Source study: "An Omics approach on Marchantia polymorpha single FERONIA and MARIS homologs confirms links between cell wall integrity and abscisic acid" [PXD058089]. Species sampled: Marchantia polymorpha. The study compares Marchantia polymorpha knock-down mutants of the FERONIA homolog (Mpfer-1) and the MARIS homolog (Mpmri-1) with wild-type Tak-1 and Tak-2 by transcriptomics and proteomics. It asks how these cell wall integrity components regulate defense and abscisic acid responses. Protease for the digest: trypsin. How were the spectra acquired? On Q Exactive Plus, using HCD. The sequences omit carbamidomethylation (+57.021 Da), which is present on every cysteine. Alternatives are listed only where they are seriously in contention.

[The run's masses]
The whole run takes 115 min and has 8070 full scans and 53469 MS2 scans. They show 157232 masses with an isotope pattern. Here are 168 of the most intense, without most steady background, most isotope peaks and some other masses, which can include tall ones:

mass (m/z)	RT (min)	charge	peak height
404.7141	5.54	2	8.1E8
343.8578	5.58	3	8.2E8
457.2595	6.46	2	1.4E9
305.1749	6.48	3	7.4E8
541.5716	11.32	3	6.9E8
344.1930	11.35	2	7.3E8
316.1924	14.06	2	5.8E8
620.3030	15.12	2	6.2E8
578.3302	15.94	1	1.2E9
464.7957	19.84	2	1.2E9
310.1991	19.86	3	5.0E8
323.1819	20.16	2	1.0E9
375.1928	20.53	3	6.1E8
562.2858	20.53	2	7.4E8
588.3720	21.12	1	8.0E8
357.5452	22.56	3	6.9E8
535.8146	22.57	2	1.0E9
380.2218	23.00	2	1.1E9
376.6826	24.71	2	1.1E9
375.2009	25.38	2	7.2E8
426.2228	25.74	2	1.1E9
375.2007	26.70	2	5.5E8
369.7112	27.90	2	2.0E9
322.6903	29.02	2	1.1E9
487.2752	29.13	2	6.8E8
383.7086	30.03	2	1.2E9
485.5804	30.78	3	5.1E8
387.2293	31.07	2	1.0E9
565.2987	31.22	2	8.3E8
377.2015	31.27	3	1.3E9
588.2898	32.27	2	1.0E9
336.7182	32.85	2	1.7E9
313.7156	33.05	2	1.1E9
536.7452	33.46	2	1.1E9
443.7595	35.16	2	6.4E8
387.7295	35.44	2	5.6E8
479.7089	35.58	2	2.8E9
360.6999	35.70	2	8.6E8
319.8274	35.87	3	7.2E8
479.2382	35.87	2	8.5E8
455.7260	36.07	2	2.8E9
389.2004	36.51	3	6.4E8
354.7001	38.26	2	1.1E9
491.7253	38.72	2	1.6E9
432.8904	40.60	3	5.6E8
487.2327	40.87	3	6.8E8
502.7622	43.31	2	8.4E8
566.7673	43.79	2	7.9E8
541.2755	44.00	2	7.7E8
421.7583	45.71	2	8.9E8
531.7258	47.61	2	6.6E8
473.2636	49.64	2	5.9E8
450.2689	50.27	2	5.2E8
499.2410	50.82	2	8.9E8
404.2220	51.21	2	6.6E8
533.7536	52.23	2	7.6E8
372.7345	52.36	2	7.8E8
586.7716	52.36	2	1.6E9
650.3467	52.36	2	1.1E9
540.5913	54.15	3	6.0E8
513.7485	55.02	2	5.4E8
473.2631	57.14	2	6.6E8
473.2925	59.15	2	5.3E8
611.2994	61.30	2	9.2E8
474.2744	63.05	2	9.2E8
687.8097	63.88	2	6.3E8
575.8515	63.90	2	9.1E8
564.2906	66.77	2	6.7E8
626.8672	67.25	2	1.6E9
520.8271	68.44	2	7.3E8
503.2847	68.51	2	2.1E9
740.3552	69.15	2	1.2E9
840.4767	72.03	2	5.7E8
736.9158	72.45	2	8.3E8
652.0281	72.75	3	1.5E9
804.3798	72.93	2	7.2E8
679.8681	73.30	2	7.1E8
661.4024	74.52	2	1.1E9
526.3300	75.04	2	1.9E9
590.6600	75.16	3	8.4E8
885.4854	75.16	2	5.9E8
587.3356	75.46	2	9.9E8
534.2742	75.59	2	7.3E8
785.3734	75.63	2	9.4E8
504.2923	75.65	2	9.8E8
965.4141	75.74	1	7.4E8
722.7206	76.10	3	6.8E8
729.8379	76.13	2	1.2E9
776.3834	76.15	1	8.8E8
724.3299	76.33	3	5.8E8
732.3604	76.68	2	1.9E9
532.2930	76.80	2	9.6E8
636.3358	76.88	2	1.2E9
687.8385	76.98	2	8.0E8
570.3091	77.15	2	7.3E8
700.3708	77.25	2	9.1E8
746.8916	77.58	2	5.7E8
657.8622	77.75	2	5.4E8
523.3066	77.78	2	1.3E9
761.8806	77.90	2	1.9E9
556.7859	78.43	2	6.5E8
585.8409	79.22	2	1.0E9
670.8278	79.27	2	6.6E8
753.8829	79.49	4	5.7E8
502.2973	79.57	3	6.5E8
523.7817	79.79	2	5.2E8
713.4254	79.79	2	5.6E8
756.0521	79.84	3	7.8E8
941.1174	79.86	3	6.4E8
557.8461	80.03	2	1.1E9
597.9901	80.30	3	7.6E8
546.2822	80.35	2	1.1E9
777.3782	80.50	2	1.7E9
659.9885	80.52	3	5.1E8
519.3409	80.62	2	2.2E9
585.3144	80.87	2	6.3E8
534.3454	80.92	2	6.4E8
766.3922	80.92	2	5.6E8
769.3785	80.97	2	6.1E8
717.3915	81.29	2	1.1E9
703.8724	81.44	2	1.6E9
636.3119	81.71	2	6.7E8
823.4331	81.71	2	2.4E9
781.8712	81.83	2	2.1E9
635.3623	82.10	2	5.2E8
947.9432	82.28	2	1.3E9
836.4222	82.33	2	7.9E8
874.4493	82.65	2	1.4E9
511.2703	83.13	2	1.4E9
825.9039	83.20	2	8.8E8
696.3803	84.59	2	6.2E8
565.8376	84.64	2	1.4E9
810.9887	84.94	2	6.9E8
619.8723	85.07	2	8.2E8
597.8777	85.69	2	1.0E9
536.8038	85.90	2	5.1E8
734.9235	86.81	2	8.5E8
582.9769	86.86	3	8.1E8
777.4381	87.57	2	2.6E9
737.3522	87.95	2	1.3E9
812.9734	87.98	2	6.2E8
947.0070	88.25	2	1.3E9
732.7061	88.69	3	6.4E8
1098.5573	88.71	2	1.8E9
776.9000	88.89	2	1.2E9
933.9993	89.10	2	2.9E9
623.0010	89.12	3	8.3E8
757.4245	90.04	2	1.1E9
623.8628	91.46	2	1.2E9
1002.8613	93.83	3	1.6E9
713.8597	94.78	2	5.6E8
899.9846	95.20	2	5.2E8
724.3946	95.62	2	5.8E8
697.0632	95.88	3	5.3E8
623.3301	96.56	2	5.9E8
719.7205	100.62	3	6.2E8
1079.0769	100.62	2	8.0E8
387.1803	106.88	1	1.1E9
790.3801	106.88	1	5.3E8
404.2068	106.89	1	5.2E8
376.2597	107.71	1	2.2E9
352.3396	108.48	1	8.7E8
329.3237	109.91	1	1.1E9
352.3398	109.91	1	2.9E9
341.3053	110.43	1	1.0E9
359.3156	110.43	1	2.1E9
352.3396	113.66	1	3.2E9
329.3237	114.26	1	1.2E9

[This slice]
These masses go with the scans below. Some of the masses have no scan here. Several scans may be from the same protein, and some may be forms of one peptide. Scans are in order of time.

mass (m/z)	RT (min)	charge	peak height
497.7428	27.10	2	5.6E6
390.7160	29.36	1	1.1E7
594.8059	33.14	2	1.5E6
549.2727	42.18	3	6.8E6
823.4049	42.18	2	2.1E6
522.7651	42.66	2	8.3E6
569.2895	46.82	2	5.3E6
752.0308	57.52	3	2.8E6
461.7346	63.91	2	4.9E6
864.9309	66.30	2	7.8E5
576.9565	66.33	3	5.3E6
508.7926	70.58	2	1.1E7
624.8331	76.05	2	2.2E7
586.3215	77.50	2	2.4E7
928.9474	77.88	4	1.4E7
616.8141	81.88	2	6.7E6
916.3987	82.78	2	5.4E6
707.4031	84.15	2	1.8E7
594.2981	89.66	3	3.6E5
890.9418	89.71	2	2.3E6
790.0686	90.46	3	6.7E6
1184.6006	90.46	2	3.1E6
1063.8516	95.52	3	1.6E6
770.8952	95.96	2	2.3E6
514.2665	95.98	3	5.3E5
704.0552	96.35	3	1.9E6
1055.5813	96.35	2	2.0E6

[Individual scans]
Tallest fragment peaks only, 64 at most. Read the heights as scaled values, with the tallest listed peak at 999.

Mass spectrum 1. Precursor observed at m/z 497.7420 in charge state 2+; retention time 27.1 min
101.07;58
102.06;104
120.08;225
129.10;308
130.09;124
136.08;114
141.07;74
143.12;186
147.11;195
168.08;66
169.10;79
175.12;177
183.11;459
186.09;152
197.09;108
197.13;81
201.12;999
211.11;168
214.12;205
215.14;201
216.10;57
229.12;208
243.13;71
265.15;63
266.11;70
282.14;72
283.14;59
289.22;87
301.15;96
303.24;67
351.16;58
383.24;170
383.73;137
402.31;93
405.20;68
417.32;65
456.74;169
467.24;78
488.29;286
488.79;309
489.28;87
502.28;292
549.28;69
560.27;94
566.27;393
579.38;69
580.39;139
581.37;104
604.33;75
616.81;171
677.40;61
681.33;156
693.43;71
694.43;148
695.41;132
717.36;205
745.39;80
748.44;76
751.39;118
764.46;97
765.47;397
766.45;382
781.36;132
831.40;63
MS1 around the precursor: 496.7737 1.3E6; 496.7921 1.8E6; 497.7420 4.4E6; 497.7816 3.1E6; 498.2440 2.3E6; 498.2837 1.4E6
Leading candidate: QGPYNM(ox)IR [90%]
From: non-specific serine/threonine protein kinase (AXG93_1626s1030, A0A176WAC8)
Assigned peaks: y1 = 175.12 | y4 = 549.28 | y6(2+) = 405.20 | b2 = 186.09 | b3 = 283.14 | y6-CH4SO = 745.39 | b2-H2O = 168.08 | b3-NH3 = 266.11 | a1 = 101.07 | imm Y = 136.08

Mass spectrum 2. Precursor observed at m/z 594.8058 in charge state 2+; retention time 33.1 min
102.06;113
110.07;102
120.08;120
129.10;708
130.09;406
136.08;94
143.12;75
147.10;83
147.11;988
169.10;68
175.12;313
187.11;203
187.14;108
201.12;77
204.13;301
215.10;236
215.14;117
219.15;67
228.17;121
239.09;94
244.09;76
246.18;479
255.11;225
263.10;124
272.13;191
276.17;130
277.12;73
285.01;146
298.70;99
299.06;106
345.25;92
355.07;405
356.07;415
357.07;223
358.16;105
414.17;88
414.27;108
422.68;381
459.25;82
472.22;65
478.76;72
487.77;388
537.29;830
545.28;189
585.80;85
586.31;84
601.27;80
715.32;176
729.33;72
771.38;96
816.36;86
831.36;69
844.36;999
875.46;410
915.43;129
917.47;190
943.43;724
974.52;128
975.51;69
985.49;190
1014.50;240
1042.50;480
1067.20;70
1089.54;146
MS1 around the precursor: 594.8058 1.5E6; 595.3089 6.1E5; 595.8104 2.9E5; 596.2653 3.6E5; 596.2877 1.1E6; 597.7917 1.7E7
Leading candidate: DRPTMNEVVK [99%]
From: non-specific serine/threonine protein kinase (AXG93_1626s1030, A0A176WAC8)
Assigned peaks: y1 = 147.11 | y2 = 246.18 | y3 = 345.25 | y8 = 917.47 | y8(2+) = 459.25 | y9(2+) = 537.29 | b2 = 272.13 | b5 = 601.27 | b6 = 715.32 | b6(2+) = 358.16 | b7 = 844.36 | b7(2+) = 422.68 | b8 = 943.43 | b8(2+) = 472.22 | b9 = 1042.50 | y1-H2O = 129.10 | y1-NH3 = 130.09 | y2-H2O = 228.17 | b2-NH3 = 255.11 | b7-NH3(2+) = 414.17 | a7 = 816.36 | a8 = 915.43 | a9 = 1014.50 | p-H2O(2+) = 585.80 | internal NE = 244.09 | imm E = 102.06

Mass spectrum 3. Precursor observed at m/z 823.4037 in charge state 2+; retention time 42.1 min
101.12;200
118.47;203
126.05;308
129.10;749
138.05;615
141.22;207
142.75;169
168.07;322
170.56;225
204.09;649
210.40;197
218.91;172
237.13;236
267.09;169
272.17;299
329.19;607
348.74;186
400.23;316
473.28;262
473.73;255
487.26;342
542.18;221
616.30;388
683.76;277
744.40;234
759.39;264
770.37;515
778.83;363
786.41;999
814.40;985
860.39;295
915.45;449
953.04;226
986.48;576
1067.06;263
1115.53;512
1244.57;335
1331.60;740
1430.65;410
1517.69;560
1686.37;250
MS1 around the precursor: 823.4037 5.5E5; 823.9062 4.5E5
Leading candidate: KSVSEEAEGIESAPGR [99%]
From: AAA+ ATPase domain-containing protein (AXG93_2742s1000, A0A176VGT3)
Assigned peaks: y3 = 329.19 | y4 = 400.23 | y5 = 487.26 | y6 = 616.30 | y8 = 786.41 | y9 = 915.45 | y10 = 986.48 | y11 = 1115.53 | y12 = 1244.57 | y13 = 1331.60 | y14 = 1430.65 | y15 = 1517.69 | b8 = 860.39 | p-H2O(2+) = 814.40

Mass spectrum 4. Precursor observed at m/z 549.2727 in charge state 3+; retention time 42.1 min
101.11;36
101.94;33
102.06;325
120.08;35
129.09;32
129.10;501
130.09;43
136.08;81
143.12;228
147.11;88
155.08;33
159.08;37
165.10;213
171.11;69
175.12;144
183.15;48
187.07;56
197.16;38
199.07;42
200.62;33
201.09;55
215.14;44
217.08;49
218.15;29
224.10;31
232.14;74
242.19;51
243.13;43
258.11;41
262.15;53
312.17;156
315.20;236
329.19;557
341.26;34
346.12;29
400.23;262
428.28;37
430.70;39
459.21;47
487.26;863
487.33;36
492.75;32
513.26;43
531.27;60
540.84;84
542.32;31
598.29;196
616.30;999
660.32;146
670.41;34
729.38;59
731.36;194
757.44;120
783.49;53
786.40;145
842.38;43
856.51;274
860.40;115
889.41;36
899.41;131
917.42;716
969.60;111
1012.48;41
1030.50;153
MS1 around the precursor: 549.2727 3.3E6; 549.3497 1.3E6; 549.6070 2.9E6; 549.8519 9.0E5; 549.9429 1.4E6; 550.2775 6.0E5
Same neutral mass as scan 3, at another charge and at about the same time. Shared peaks include that scan's b8, y3, y4, y5, y6 and y8.
Leading candidate: KSVSEEAEGIESAPGR [99%]
From: AAA+ ATPase domain-containing protein (AXG93_2742s1000, A0A176VGT3)
Assigned peaks: y1 = 175.12 | y2 = 232.14 | y3 = 329.19 | y3(2+) = 165.10 | y4 = 400.23 | y4(2+) = 200.62 | y5 = 487.26 | y6 = 616.30 | y7 = 729.38 | y8 = 786.40 | b3 = 315.20 | b5 = 531.27 | b6 = 660.32 | b7 = 731.36 | b8 = 860.40 | b8(2+) = 430.70 | b9 = 917.42 | b9(2+) = 459.21 | b10 = 1030.50 | y3-NH3 = 312.17 | y6-H2O = 598.29 | b5-H2O = 513.26 | b8-H2O = 842.38 | b9-H2O = 899.41 | b10-H2O = 1012.48 | a1 = 101.11 | internal GI-CO = 143.12 | internal PG = 155.08 | internal SA = 159.08 | internal GI = 171.11 | internal EG = 187.07 | internal SE-H2O = 199.07 | internal EA = 201.09 | internal IE-CO = 215.14 | internal SE = 217.08 | internal IE = 243.13 | internal AEG = 258.11 | internal SEE = 346.12 | imm E = 102.06

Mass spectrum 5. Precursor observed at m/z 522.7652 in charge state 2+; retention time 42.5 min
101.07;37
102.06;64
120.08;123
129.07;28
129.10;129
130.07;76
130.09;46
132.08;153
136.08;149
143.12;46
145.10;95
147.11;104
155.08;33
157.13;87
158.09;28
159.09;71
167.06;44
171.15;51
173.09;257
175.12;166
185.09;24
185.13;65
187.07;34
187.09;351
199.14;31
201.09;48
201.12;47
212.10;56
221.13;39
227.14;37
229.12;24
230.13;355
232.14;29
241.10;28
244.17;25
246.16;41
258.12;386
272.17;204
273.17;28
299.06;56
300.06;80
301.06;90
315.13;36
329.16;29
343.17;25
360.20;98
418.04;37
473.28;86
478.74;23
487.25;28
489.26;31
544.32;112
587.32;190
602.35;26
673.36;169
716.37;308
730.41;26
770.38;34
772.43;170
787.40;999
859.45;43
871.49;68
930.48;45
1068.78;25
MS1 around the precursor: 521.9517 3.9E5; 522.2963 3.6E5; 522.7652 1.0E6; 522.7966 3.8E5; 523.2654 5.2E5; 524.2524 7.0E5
Leading candidate: AWAENINAR [99%]
From: AAA+ ATPase domain-containing protein (AXG93_2742s1000, A0A176VGT3)
Assigned peaks: y1 = 175.12 | y2 = 246.16 | y3 = 360.20 | y4 = 473.28 | y5 = 587.32 | y6 = 716.37 | y7 = 787.40 | y8(2+) = 487.25 | b2 = 258.12 | b3 = 329.16 | y1-NH3 = 158.09 | y3-NH3 = 343.17 | y7-NH3 = 770.38 | y8-NH3(2+) = 478.74 | a2 = 230.13 | internal AE-CO = 173.09 | internal AE = 201.09 | internal AEN = 315.13 | imm E = 102.06 | imm W = 159.09

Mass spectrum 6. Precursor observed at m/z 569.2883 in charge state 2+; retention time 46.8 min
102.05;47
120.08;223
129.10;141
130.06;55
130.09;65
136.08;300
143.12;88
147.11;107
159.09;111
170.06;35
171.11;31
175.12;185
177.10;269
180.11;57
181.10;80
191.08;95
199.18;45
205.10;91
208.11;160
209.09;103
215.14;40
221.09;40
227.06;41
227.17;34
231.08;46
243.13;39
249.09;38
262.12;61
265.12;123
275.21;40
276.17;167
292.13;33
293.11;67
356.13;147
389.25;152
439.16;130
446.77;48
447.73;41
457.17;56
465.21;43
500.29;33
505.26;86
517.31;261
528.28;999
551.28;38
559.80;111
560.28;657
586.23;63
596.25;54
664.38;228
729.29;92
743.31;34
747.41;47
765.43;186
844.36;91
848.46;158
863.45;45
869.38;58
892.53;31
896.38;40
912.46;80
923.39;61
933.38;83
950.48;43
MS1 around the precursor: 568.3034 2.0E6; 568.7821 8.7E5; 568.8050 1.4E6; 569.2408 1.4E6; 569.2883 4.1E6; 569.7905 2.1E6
Leading candidate: QPM(ox)TFQITR [99%]
From: Uncharacterized protein (AXG93_1774s1250, A0A176W3H7)
Assigned peaks: y1 = 175.12 | y2 = 276.17 | y3 = 389.25 | y4 = 517.31 | y5 = 664.38 | y6 = 765.43 | y7 = 912.46 | y8(2+) = 505.26 | y4-NH3 = 500.29 | y6-H2O = 747.41 | y7-CH4SO = 848.46 | y7-H2O(2+) = 447.73 | b2-H2O = 208.11 | b2-NH3 = 209.09 | b3-NH3 = 356.13 | b4-NH3 = 457.17 | p-H2O(2+) = 560.28 | imm F = 120.08

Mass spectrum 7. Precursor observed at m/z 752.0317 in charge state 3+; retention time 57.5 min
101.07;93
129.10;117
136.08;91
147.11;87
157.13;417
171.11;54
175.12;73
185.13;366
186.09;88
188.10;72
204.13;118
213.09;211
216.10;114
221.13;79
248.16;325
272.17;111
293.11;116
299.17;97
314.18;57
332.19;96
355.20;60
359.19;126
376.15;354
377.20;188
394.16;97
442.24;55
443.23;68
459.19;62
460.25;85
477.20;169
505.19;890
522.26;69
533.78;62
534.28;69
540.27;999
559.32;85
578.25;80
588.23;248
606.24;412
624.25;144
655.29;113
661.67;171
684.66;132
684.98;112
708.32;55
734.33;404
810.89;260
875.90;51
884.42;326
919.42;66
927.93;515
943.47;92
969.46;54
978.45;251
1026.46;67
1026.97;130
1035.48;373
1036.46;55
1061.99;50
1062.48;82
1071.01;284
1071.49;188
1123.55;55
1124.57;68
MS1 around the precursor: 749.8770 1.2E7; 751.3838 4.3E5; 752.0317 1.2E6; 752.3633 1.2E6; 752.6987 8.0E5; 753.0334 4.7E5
Leading candidate: IANTSFDTNMSREEVVQQGK [99%]
From: AAA+ ATPase domain-containing protein (AXG93_2742s1000, A0A176VGT3)
Assigned peaks: y1 = 147.11 | y2 = 204.13 | y3 = 332.19 | y4 = 460.25 | y5 = 559.32 | y14(2+) = 810.89 | y15(2+) = 884.42 | y16(2+) = 927.93 | y17(2+) = 978.45 | y18(2+) = 1035.48 | y19(2+) = 1071.01 | b2 = 185.13 | b3 = 299.17 | b13(2+) = 734.33 | y1-H2O = 129.10 | y3-H2O = 314.18 | y4-H2O = 442.24 | y4-NH3 = 443.23 | y15-NH3(2+) = 875.90 | y16-NH3(2+) = 919.42 | y17-H2O(2+) = 969.46 | y18-NH3(2+) = 1026.97 | y19-H2O(2+) = 1061.99 | y19-NH3(2+) = 1062.48 | a2 = 157.13 | imm Q = 101.07

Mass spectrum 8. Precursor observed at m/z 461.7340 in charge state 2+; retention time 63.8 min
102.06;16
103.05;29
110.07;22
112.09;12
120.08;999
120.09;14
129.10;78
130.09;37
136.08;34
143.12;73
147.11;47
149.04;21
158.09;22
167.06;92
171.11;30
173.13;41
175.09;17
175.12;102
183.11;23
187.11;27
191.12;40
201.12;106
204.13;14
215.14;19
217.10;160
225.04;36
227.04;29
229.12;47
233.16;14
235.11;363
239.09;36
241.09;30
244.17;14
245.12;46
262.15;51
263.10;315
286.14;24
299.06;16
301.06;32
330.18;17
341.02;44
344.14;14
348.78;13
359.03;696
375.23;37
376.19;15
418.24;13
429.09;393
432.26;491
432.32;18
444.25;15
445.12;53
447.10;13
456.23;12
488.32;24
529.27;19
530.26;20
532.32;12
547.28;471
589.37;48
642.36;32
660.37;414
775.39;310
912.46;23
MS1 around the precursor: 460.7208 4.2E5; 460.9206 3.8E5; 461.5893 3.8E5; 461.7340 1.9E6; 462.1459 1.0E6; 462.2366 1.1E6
Leading candidate: FDIDGISR [99%]
From: ABC transporter domain-containing protein (AXG93_3228s1200, A0A176WIX2)
Assigned peaks: y1 = 175.12 | y2 = 262.15 | y3 = 375.23 | y4 = 432.26 | y5 = 547.28 | y6 = 660.37 | y7 = 775.39 | b2 = 263.10 | b3 = 376.19 | y1-NH3 = 158.09 | y2-NH3 = 245.12 | y5-H2O = 529.27 | y5-NH3 = 530.26 | a2 = 235.11 | internal GI-CO = 143.12 | internal GI = 171.11 | internal IS-CO = 173.13 | internal IS-H2O = 183.11 | internal IS = 201.12 | internal DI = 229.12 | internal IDG = 286.14 | internal DID = 344.14 | imm R-NH3 = 112.09 | imm F = 120.08

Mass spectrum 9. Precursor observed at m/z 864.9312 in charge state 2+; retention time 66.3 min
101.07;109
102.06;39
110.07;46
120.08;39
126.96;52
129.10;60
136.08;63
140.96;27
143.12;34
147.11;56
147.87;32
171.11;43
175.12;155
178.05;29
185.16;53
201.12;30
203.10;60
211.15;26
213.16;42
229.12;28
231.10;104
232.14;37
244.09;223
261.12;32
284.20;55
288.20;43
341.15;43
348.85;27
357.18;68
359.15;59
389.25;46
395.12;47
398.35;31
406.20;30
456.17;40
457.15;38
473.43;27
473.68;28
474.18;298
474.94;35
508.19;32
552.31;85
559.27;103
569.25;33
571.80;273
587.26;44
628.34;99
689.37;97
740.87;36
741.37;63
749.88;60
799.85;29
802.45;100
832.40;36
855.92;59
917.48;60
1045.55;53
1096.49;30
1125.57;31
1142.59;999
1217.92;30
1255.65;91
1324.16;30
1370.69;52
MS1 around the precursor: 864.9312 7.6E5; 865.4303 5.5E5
Leading candidate: TEQDLPQDLHYTIR [99%]
From: ABC transporter domain-containing protein (AXG93_3228s1200, A0A176WIX2)
Assigned peaks: y1 = 175.12 | y2 = 288.20 | y3 = 389.25 | y4 = 552.31 | y5 = 689.37 | y6 = 802.45 | y7 = 917.48 | y8 = 1045.55 | y9 = 1142.59 | y9(2+) = 571.80 | y10(2+) = 628.34 | y11 = 1370.69 | y12(2+) = 749.88 | b2 = 231.10 | b3 = 359.15 | b4 = 474.18 | b5 = 587.26 | y9-NH3 = 1125.57 | y12-H2O(2+) = 740.87 | y12-NH3(2+) = 741.37 | b3-H2O = 341.15 | b4-H2O = 456.17 | b4-NH3 = 457.15 | b5-H2O = 569.25 | a2 = 203.10 | a5 = 559.27 | p-H2O(2+) = 855.92 | internal DL-CO = 201.12 | internal DL = 229.12 | internal QD = 244.09 | internal QDL = 357.18 | imm Q = 101.07 | imm E = 102.06 | imm H = 110.07 | imm Y = 136.08

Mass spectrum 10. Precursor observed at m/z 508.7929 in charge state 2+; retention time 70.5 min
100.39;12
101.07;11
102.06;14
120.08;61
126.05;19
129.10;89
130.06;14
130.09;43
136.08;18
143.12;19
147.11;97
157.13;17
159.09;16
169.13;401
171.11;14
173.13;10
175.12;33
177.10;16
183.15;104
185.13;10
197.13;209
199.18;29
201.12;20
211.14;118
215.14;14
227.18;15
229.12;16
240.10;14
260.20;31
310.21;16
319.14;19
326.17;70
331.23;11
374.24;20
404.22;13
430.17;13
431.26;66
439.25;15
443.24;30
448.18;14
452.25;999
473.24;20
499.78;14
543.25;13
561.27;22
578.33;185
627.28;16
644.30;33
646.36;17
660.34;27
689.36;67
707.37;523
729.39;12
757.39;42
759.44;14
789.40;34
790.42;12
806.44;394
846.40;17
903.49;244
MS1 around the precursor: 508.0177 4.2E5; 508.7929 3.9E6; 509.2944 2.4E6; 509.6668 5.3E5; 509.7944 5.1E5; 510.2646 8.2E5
Leading candidate: IPVEFGNLK [99%]
From: Uncharacterized protein (AXG93_1774s1250, A0A176W3H7)
Assigned peaks: y1 = 147.11 | y2 = 260.20 | y3 = 374.24 | y4 = 431.26 | y5 = 578.33 | y6 = 707.37 | y7 = 806.44 | y8 = 903.49 | y8(2+) = 452.25 | b2 = 211.14 | b3 = 310.21 | b4 = 439.25 | b7 = 757.39 | y1-H2O = 129.10 | y1-NH3 = 130.09 | y6-H2O = 689.36 | y8-H2O(2+) = 443.24 | a2 = 183.15 | a7 = 729.39 | p-H2O(2+) = 499.78 | internal PV-CO = 169.13 | internal PV = 197.13 | internal VE-CO = 201.12 | internal VE = 229.12 | internal FGN = 319.14 | internal PVE = 326.17 | internal EFGN = 448.18 | internal PVEF = 473.24 | internal PVEFGN = 644.30 | imm E = 102.06 | imm F = 120.08

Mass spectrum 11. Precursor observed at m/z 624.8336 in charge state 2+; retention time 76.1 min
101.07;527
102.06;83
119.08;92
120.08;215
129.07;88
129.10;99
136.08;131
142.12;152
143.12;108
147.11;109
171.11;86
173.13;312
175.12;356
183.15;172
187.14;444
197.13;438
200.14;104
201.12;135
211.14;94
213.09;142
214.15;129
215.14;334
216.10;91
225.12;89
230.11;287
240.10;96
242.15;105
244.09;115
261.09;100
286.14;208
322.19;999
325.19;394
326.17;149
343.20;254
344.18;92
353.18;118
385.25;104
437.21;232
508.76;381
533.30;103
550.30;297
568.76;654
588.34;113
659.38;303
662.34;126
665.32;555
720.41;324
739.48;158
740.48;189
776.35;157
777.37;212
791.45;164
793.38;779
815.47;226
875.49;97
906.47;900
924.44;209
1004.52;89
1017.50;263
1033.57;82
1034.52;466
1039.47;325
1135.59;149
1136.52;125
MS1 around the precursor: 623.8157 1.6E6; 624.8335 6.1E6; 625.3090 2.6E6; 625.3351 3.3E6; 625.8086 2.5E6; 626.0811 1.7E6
Leading candidate: LTQLQDLDFR [99%]
From: Uncharacterized protein (AXG93_1774s1250, A0A176W3H7)
Assigned peaks: y1 = 175.12 | y2 = 322.19 | y3 = 437.21 | y4 = 550.30 | y5 = 665.32 | y6 = 793.38 | y7 = 906.47 | y8 = 1034.52 | b2 = 215.14 | b3 = 343.20 | y6-NH3 = 776.35 | y8-NH3 = 1017.50 | y8-H2O(2+) = 508.76 | b2-H2O = 197.13 | b3-H2O = 325.19 | b3-NH3 = 326.17 | a2 = 187.14 | internal QL-CO = 214.15 | internal QD-CO = 216.10 | internal TQ = 230.11 | internal QL = 242.15 | internal QD = 244.09 | imm Q = 101.07 | imm F = 120.08

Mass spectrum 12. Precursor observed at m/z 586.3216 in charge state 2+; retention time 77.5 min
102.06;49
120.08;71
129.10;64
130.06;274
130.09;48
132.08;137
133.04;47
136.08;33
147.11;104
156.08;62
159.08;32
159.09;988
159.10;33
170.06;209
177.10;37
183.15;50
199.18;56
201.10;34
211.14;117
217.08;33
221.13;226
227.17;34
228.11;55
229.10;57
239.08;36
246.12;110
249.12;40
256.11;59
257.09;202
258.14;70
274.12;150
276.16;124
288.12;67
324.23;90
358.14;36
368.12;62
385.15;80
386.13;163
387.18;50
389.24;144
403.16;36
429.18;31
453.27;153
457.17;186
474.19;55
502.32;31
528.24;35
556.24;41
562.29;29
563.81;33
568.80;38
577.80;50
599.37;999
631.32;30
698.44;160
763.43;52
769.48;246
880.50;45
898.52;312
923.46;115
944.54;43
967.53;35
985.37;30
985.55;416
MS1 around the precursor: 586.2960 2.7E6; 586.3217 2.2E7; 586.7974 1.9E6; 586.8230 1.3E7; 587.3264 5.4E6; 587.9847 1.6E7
Leading candidate: WSEAVPLLEK [99%]
From: AAA+ ATPase domain-containing protein (AXG93_2742s1000, A0A176VGT3)
Assigned peaks: y1 = 147.11 | y2 = 276.16 | y3 = 389.24 | y4 = 502.32 | y5 = 599.37 | y6 = 698.44 | y7 = 769.48 | y8 = 898.52 | y9 = 985.55 | b2 = 274.12 | b3 = 403.16 | b4 = 474.19 | y1-H2O = 129.10 | y1-NH3 = 130.09 | y2-H2O = 258.14 | y8-H2O = 880.50 | b2-H2O = 256.11 | b3-H2O = 385.15 | a2 = 246.12 | p-NH3(2+) = 577.80 | internal PL-CO = 183.15 | internal LL-CO = 199.18 | internal PL = 211.14 | internal SE = 217.08 | internal LL = 227.17 | internal SEA = 288.12 | internal PLL = 324.23 | internal SEAV = 387.18 | internal PLLE = 453.27 | imm E = 102.06 | imm W = 159.09

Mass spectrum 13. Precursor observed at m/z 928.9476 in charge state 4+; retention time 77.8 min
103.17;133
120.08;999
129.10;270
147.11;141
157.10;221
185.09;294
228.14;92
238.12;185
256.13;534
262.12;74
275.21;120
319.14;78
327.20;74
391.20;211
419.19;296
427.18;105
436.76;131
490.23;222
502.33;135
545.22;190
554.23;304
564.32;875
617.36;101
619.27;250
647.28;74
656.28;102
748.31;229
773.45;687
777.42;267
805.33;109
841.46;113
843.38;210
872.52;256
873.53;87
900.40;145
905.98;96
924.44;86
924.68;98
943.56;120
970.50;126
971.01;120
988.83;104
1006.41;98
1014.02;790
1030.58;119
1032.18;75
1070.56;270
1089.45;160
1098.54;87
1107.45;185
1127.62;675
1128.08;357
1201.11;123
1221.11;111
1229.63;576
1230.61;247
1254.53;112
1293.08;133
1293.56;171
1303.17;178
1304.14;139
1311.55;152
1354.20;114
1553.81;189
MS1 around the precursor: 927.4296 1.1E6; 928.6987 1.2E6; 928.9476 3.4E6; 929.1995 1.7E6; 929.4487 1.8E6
Leading candidate: SPAYAEEGSNTFGFNLSEEKPEAEPSAVGVDQVKK isolated at M+1 [85%] or PSAYAEEGSNTFGFNLSEEKPEAEPSAVGVDQVKK isolated at M+1 [15%]
From: AAA+ ATPase domain-containing protein (AXG93_2742s1000, A0A176VGT3)
Assigned peaks, assuming the first: y1 = 147.11 | y2 = 275.21 | y4 = 502.33 | y5 = 617.36 | y7 = 773.45 | y8 = 872.52 | y8(2+) = 436.76 | y9 = 943.56 | y10 = 1030.58 | y11 = 1127.62 | y11(2+) = 564.32 | y15 = 1553.81 | y15(2+) = 777.42 | y16(2+) = 841.46 | y17(2+) = 905.98 | y18(2+) = 970.50 | y19(2+) = 1014.02 | y20(2+) = 1070.56 | y22(2+) = 1201.11 | y23(2+) = 1229.63 | y24(2+) = 1303.17 | y28(3+) = 988.83 | y31(3+) = 1098.54 | b2 = 185.09 | b3 = 256.13 | b4 = 419.19 | b5 = 490.23 | b6 = 619.27 | b7 = 748.31 | b8 = 805.33 | b10 = 1006.41 | b11 = 1107.45 | b12 = 1254.53 | b13 = 1311.55 | b24(2+) = 1293.08 | y1-H2O = 129.10 | y23-NH3(2+) = 1221.11 | b3-H2O = 238.12 | b11-H2O = 1089.45 | a2 = 157.10 | a3 = 228.14 | a4 = 391.20 | p-NH3(4+) = 924.44 | internal FN = 262.12 | internal GFN = 319.14 | internal AVGV = 327.20 | internal PEAE = 427.18 | imm F = 120.08

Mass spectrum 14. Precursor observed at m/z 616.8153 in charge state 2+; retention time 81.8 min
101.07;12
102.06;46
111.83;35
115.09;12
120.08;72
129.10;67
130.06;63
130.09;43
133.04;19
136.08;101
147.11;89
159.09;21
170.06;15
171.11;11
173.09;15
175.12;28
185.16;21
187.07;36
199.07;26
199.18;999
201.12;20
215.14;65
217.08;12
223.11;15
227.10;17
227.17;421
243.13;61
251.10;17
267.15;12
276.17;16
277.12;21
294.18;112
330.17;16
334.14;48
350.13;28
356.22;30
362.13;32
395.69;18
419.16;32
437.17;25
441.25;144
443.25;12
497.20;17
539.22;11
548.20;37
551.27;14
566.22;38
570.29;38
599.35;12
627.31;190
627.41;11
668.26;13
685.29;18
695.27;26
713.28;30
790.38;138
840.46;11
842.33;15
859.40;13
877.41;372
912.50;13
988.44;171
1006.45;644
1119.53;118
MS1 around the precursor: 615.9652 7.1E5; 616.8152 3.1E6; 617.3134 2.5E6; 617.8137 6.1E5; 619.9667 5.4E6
Leading candidate: LLESYGEFFK [99%]
From: AAA+ ATPase domain-containing protein (AXG93_2742s1000, A0A176VGT3)
Assigned peaks: y1 = 147.11 | y2 = 294.18 | y3 = 441.25 | y4 = 570.29 | y5 = 627.31 | y6 = 790.38 | y6(2+) = 395.69 | y7 = 877.41 | y8 = 1006.45 | y9 = 1119.53 | b2 = 227.17 | b3 = 356.22 | b4 = 443.25 | y1-H2O = 129.10 | y1-NH3 = 130.09 | y2-H2O = 276.17 | y7-H2O = 859.40 | y8-H2O = 988.44 | y9-H2O(2+) = 551.27 | a2 = 199.18 | internal GE = 187.07 | internal ES-H2O = 199.07 | internal LE-CO = 215.14 | internal ES = 217.08 | internal SY-CO = 223.11 | internal LE = 243.13 | internal SY = 251.10 | internal EF = 277.12 | internal LES = 330.17 | internal GEF = 334.14 | internal YGE = 350.13 | internal ESYG = 437.17 | internal YGEF = 497.20 | imm E = 102.06 | imm F = 120.08 | imm Y = 136.08

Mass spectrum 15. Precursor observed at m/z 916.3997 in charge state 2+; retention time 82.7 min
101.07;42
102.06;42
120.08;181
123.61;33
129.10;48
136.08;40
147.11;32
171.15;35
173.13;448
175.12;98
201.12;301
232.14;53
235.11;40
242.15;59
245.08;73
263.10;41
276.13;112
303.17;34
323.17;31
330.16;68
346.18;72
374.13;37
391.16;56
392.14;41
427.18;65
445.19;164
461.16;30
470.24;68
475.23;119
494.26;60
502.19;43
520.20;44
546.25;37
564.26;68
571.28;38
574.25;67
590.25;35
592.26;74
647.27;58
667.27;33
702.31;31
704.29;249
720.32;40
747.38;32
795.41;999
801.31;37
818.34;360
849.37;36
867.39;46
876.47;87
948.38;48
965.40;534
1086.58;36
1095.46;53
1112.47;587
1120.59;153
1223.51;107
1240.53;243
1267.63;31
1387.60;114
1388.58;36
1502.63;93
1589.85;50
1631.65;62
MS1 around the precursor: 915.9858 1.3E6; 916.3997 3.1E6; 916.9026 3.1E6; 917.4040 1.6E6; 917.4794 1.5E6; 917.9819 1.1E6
Leading candidate: SIEDFQFFNGGDENGR [99%]
From: Uncharacterized protein (AXG93_1774s1250, A0A176W3H7)
Assigned peaks: y1 = 175.12 | y2 = 232.14 | y3 = 346.18 | y4 = 475.23 | y5 = 590.25 | y6 = 647.27 | y7 = 704.29 | y8 = 818.34 | y9 = 965.40 | y10 = 1112.47 | y11 = 1240.53 | y12 = 1387.60 | y13 = 1502.63 | y14 = 1631.65 | b2 = 201.12 | b3 = 330.16 | b4 = 445.19 | b5 = 592.26 | b6 = 720.32 | b7 = 867.39 | y8-NH3 = 801.31 | y9-NH3 = 948.38 | y10-NH3 = 1095.46 | y11-NH3 = 1223.51 | b4-H2O = 427.18 | b5-H2O = 574.25 | b6-H2O = 702.31 | b7-H2O = 849.37 | a2 = 173.13 | internal DF-CO = 235.11 | internal ED = 245.08 | internal DF = 263.10 | internal FQ = 276.13 | internal EDF-H2O = 374.13 | internal DFQ = 391.16 | internal EDF = 392.14 | internal EDFQ = 520.20 | imm Q = 101.07 | imm E = 102.06 | imm F = 120.08

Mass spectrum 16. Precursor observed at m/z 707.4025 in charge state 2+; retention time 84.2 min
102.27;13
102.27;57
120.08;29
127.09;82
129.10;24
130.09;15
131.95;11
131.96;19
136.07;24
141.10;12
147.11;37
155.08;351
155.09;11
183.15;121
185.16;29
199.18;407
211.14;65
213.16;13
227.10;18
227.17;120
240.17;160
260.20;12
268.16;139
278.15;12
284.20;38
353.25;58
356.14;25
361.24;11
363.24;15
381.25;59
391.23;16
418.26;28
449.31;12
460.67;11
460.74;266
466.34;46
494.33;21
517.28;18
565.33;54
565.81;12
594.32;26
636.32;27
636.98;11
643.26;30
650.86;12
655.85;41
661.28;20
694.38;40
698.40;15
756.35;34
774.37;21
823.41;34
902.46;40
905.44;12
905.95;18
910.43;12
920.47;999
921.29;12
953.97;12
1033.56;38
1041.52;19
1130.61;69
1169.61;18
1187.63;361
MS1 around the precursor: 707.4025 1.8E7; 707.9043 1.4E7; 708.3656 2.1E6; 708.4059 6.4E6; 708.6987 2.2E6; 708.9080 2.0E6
Leading candidate: LIGPIPEEFGTIK [99%]
From: non-specific serine/threonine protein kinase (AXG93_1626s1030, A0A176WAC8)
Assigned peaks: y1 = 147.11 | y2 = 260.20 | y3 = 361.24 | y4 = 418.26 | y5 = 565.33 | y6 = 694.38 | y7 = 823.41 | y8 = 920.47 | y8(2+) = 460.74 | y9 = 1033.56 | y9(2+) = 517.28 | y10 = 1130.61 | y10(2+) = 565.81 | y11 = 1187.63 | y11(2+) = 594.32 | y12(2+) = 650.86 | b2 = 227.17 | b3 = 284.20 | b4 = 381.25 | b5 = 494.33 | y1-H2O = 129.10 | y1-NH3 = 130.09 | y8-H2O = 902.46 | y11-H2O = 1169.61 | b4-H2O = 363.24 | a2 = 199.18 | a4 = 353.25 | a5 = 466.34 | p-H2O(2+) = 698.40 | internal GP-CO = 127.09 | internal GP = 155.08 | internal PI-CO = 183.15 | internal PI = 211.14 | internal PE = 227.10 | internal IGP = 268.16 | internal PEE = 356.14 | internal PEEFGT = 661.28 | imm F = 120.08

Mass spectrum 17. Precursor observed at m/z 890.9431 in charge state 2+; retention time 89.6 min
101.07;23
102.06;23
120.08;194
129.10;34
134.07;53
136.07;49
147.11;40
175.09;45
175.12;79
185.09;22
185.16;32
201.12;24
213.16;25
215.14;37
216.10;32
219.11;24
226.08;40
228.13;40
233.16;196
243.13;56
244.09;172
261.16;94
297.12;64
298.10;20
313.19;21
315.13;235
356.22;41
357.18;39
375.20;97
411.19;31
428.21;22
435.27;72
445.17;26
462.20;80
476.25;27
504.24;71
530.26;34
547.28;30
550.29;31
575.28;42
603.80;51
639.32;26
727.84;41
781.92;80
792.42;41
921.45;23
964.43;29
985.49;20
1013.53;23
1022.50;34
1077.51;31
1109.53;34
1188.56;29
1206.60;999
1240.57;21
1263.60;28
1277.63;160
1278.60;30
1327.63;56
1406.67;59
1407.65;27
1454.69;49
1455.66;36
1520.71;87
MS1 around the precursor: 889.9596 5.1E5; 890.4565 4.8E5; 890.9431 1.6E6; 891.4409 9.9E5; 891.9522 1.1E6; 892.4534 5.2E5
Leading candidate: FINEAPSTELEDFLR [99%]
From: non-specific serine/threonine protein kinase (AXG93_1626s1030, A0A176WAC8)
Assigned peaks: y1 = 175.12 | y3 = 435.27 | y4 = 550.29 | y6 = 792.42 | y7 = 921.45 | y8 = 1022.50 | y9 = 1109.53 | y10 = 1206.60 | y10(2+) = 603.80 | y11 = 1277.63 | y11(2+) = 639.32 | y12 = 1406.67 | y13 = 1520.71 | b2 = 261.16 | b3 = 375.20 | b4 = 504.24 | b5 = 575.28 | y10-H2O = 1188.56 | a2 = 233.16 | a4 = 476.25 | a5 = 547.28 | internal PS = 185.09 | internal EL-CO = 215.14 | internal NE-CO = 216.10 | internal NE-H2O = 226.08 | internal IN = 228.13 | internal EL = 243.13 | internal NE = 244.09 | internal NEA-H2O = 297.12 | internal NEA = 315.13 | internal INE = 357.18 | internal INEA = 428.21 | imm E = 102.06 | imm F = 120.08

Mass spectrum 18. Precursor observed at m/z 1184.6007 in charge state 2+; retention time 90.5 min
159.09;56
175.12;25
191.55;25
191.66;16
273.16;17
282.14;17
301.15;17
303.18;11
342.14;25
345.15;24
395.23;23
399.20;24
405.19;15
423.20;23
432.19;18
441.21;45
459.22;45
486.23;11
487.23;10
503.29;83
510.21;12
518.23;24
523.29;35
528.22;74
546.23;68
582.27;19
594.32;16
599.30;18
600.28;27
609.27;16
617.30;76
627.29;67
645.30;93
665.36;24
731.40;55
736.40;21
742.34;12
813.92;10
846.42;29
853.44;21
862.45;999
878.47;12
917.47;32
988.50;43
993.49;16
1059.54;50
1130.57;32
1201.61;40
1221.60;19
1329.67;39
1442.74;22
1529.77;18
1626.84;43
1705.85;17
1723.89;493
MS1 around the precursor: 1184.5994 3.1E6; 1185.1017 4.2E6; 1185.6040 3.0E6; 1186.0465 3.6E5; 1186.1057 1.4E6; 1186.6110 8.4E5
Leading candidate: SAWSGGVPPSLQAAAAADLDSLQR [99%]
From: AAA+ ATPase domain-containing protein (AXG93_2742s1000, A0A176VGT3)
Assigned peaks: y1 = 175.12 | y2 = 303.18 | y4 = 503.29 | y6 = 731.40 | y7 = 846.42 | y8 = 917.47 | y9 = 988.50 | y10 = 1059.54 | y11 = 1130.57 | y12 = 1201.61 | y13 = 1329.67 | y14 = 1442.74 | y16 = 1626.84 | y16(2+) = 813.92 | y17 = 1723.89 | y17(2+) = 862.45 | b3 = 345.15 | b4 = 432.19 | b6 = 546.23 | b7 = 645.30 | b8 = 742.34 | y17-H2O(2+) = 853.44 | b6-H2O = 528.22 | b7-H2O = 627.29 | a6 = 518.23 | a7 = 617.30 | internal PPS = 282.14 | internal SGGV = 301.15 | internal PPSL = 395.23 | internal PPSLQ = 523.29 | internal PPSLQA = 594.32 | imm W = 159.09

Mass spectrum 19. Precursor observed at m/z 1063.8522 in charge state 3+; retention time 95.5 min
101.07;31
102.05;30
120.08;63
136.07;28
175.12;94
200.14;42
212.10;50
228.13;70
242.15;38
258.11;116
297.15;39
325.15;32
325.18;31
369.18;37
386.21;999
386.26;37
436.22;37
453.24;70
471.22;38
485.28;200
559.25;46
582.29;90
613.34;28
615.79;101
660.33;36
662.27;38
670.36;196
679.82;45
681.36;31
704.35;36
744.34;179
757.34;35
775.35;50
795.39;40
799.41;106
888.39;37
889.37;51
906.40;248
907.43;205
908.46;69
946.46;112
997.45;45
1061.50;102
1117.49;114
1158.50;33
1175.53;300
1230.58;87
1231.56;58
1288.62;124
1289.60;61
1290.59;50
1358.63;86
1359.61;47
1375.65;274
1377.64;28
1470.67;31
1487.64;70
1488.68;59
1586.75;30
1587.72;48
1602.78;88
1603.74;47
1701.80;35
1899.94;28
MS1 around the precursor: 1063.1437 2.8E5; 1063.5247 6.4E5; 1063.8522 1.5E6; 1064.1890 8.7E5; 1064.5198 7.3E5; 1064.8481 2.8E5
Leading candidate: LPSTFNDMPNLQEVNLSINDFEGQVPNR isolated at M+1 [98%]
From: Uncharacterized protein (AXG93_1774s1250, A0A176W3H7)
Assigned peaks: y1 = 175.12 | y3 = 386.21 | y4 = 485.28 | y5 = 613.34 | y6 = 670.36 | y7 = 799.41 | y8 = 946.46 | y9 = 1061.50 | y10 = 1175.53 | y11 = 1288.62 | y12 = 1375.65 | y14 = 1602.78 | b6 = 660.33 | b7 = 775.35 | b8 = 906.40 | b10 = 1117.49 | b11 = 1230.58 | b12 = 1358.63 | b14 = 1586.75 | y3-NH3 = 369.18 | y10-NH3 = 1158.50 | y12-NH3(2+) = 679.82 | y16-NH3(2+) = 907.43 | b7-H2O = 757.34 | b8-H2O = 888.39 | b8-NH3 = 889.37 | b13-NH3 = 1470.67 | internal NL-CO = 200.14 | internal PN = 212.10 | internal NL = 228.13 | internal LQ = 242.15 | internal QE = 258.11 | internal PNL = 325.18 | internal PNLQ = 453.24 | internal QEVN = 471.22 | internal PNLQE = 582.29 | internal PSTFND = 662.27 | internal PNLQEV = 681.36 | imm Q = 101.07 | imm E = 102.05 | imm F = 120.08

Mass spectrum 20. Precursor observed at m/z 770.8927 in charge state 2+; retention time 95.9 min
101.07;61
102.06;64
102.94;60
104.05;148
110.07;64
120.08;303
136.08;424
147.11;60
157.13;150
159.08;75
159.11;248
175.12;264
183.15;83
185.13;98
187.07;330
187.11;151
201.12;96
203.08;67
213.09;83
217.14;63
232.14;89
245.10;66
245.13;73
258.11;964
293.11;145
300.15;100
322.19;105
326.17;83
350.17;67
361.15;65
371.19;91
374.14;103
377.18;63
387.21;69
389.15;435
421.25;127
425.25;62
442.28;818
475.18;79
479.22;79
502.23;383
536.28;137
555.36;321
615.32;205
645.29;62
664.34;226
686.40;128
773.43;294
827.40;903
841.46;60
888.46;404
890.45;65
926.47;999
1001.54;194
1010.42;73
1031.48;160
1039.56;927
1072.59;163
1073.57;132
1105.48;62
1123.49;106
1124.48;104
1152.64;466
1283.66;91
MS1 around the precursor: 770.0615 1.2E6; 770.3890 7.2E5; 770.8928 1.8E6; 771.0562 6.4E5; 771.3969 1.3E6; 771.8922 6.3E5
Leading candidate: DAAMLLVYQDVFR [99%]
From: AAA+ ATPase domain-containing protein (AXG93_2742s1000, A0A176VGT3)
Assigned peaks: y1 = 175.12 | y2 = 322.19 | y3 = 421.25 | y4 = 536.28 | y5 = 664.34 | y6 = 827.40 | y7 = 926.47 | y8 = 1039.56 | y9 = 1152.64 | b2 = 187.07 | b3 = 258.11 | b4 = 389.15 | b5 = 502.23 | b6 = 615.32 | a2 = 159.08 | a4 = 361.15 | internal AM = 203.08 | internal ML-CO = 217.14 | internal ML = 245.13 | internal AAML = 387.21 | imm Q = 101.07 | imm M = 104.05 | imm F = 120.08 | imm Y = 136.08

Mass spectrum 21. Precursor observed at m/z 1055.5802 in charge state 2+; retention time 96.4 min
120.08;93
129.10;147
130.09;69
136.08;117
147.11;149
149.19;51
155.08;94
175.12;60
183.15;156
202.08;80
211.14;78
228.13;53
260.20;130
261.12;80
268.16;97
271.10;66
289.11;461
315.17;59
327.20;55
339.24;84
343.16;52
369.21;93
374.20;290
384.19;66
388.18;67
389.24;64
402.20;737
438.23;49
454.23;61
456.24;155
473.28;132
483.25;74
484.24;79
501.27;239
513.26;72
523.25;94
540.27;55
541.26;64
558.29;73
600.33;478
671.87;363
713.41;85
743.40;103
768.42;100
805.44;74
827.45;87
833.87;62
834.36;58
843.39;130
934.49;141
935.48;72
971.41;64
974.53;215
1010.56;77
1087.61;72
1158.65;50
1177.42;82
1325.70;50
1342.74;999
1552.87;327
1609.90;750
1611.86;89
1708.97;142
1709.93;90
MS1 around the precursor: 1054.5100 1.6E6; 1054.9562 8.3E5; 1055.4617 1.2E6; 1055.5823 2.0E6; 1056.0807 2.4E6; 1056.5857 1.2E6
Leading candidate: SSNLVGPIPSAIFNLPNLEK [98%]
From: non-specific serine/threonine protein kinase (AXG93_1626s1030, A0A176WAC8)
Assigned peaks: y1 = 147.11 | y3 = 389.24 | y5 = 600.33 | y6 = 713.41 | y7 = 827.45 | y8 = 974.53 | y9 = 1087.61 | y10 = 1158.65 | y12 = 1342.74 | y12(2+) = 671.87 | y14 = 1552.87 | y15 = 1609.90 | y15(2+) = 805.44 | y16 = 1708.97 | b3 = 289.11 | b4 = 402.20 | b5 = 501.27 | b6 = 558.29 | b8 = 768.42 | y1-H2O = 129.10 | y1-NH3 = 130.09 | y12-NH3 = 1325.70 | b3-H2O = 271.10 | b4-H2O = 384.19 | b5-H2O = 483.25 | b5-NH3 = 484.24 | b6-H2O = 540.27 | b6-NH3 = 541.26 | b10-H2O = 934.49 | b10-NH3 = 935.48 | a3 = 261.12 | a4 = 374.20 | internal GP = 155.08 | internal PI-CO = 183.15 | internal SN = 202.08 | internal PI = 211.14 | internal NL = 228.13 | internal GPI = 268.16 | internal SNL = 315.17 | internal NLV = 327.20 | internal IPSA = 369.21 | internal PNLE = 454.23 | imm F = 120.08

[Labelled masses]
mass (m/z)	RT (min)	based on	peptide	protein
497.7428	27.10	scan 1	QGPYNM(ox)IR	non-specific serine/threonine protein kinase (A0A176WAC8)
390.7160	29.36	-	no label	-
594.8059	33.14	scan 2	DRPTMNEVVK	non-specific serine/threonine protein kinase (A0A176WAC8)
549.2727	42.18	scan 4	KSVSEEAEGIESAPGR	AAA+ ATPase domain-containing protein (A0A176VGT3)
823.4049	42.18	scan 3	KSVSEEAEGIESAPGR	AAA+ ATPase domain-containing protein (A0A176VGT3)
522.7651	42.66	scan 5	AWAENINAR	AAA+ ATPase domain-containing protein (A0A176VGT3)
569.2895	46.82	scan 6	QPM(ox)TFQITR	Uncharacterized protein (A0A176W3H7)
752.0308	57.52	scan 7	IANTSFDTNMSREEVVQQGK	AAA+ ATPase domain-containing protein (A0A176VGT3)
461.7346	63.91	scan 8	FDIDGISR	ABC transporter domain-containing protein (A0A176WIX2)
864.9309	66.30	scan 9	TEQDLPQDLHYTIR	ABC transporter domain-containing protein (A0A176WIX2)
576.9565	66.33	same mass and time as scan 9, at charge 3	TEQDLPQDLHYTIR	ABC transporter domain-containing protein (A0A176WIX2)
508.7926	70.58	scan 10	IPVEFGNLK	Uncharacterized protein (A0A176W3H7)
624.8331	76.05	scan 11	LTQLQDLDFR	Uncharacterized protein (A0A176W3H7)
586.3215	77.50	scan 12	WSEAVPLLEK	AAA+ ATPase domain-containing protein (A0A176VGT3)
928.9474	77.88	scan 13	SPAYAEEGSNTFGFNLSEEKPEAEPSAVGVDQVKK isolated at M+1	AAA+ ATPase domain-containing protein (A0A176VGT3)
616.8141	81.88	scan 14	LLESYGEFFK	AAA+ ATPase domain-containing protein (A0A176VGT3)
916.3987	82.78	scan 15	SIEDFQFFNGGDENGR	Uncharacterized protein (A0A176W3H7)
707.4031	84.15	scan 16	LIGPIPEEFGTIK	non-specific serine/threonine protein kinase (A0A176WAC8)
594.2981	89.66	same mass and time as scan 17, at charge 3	FINEAPSTELEDFLR	non-specific serine/threonine protein kinase (A0A176WAC8)
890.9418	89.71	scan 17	FINEAPSTELEDFLR	non-specific serine/threonine protein kinase (A0A176WAC8)
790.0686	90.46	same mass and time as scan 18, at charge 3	SAWSGGVPPSLQAAAAADLDSLQR	AAA+ ATPase domain-containing protein (A0A176VGT3)
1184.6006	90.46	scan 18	SAWSGGVPPSLQAAAAADLDSLQR	AAA+ ATPase domain-containing protein (A0A176VGT3)
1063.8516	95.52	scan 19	LPSTFNDMPNLQEVNLSINDFEGQVPNR isolated at M+1	Uncharacterized protein (A0A176W3H7)
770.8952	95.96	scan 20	DAAMLLVYQDVFR	AAA+ ATPase domain-containing protein (A0A176VGT3)
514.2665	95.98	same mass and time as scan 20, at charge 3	DAAMLLVYQDVFR	AAA+ ATPase domain-containing protein (A0A176VGT3)
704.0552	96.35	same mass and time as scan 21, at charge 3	SSNLVGPIPSAIFNLPNLEK	non-specific serine/threonine protein kinase (A0A176WAC8)
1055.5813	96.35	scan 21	SSNLVGPIPSAIFNLPNLEK	non-specific serine/threonine protein kinase (A0A176WAC8)

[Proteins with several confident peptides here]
- Scans 1, 2, 16, 17 and 21: 5 peptides of non-specific serine/threonine protein kinase (AXG93_1626s1030, A0A176WAC8). These scans cover residues 278-290, 351-370, 582-589, 913-927 and 939-948 of its 1003 residues.
- Scans 3, 4, 5, 7, 12, 13, 14, 18 and 20: 8 peptides of AAA+ ATPase domain-containing protein (AXG93_2742s1000, A0A176VGT3). These scans cover residues 106-118, 141-150, 188-211, 250-299, 325-334 and 608-636 of its 649 residues.
- Scans 6, 10, 11, 15 and 19: 5 peptides of Uncharacterized protein (AXG93_1774s1250, A0A176W3H7). These scans cover residues 122-130, 144-153, 252-267, 331-339 and 480-507 of its 523 residues.
- Scans 8 and 9: 2 peptides of ABC transporter domain-containing protein (AXG93_3228s1200, A0A176WIX2). These scans cover residues 151-164 and 1085-1092 of its 1798 residues.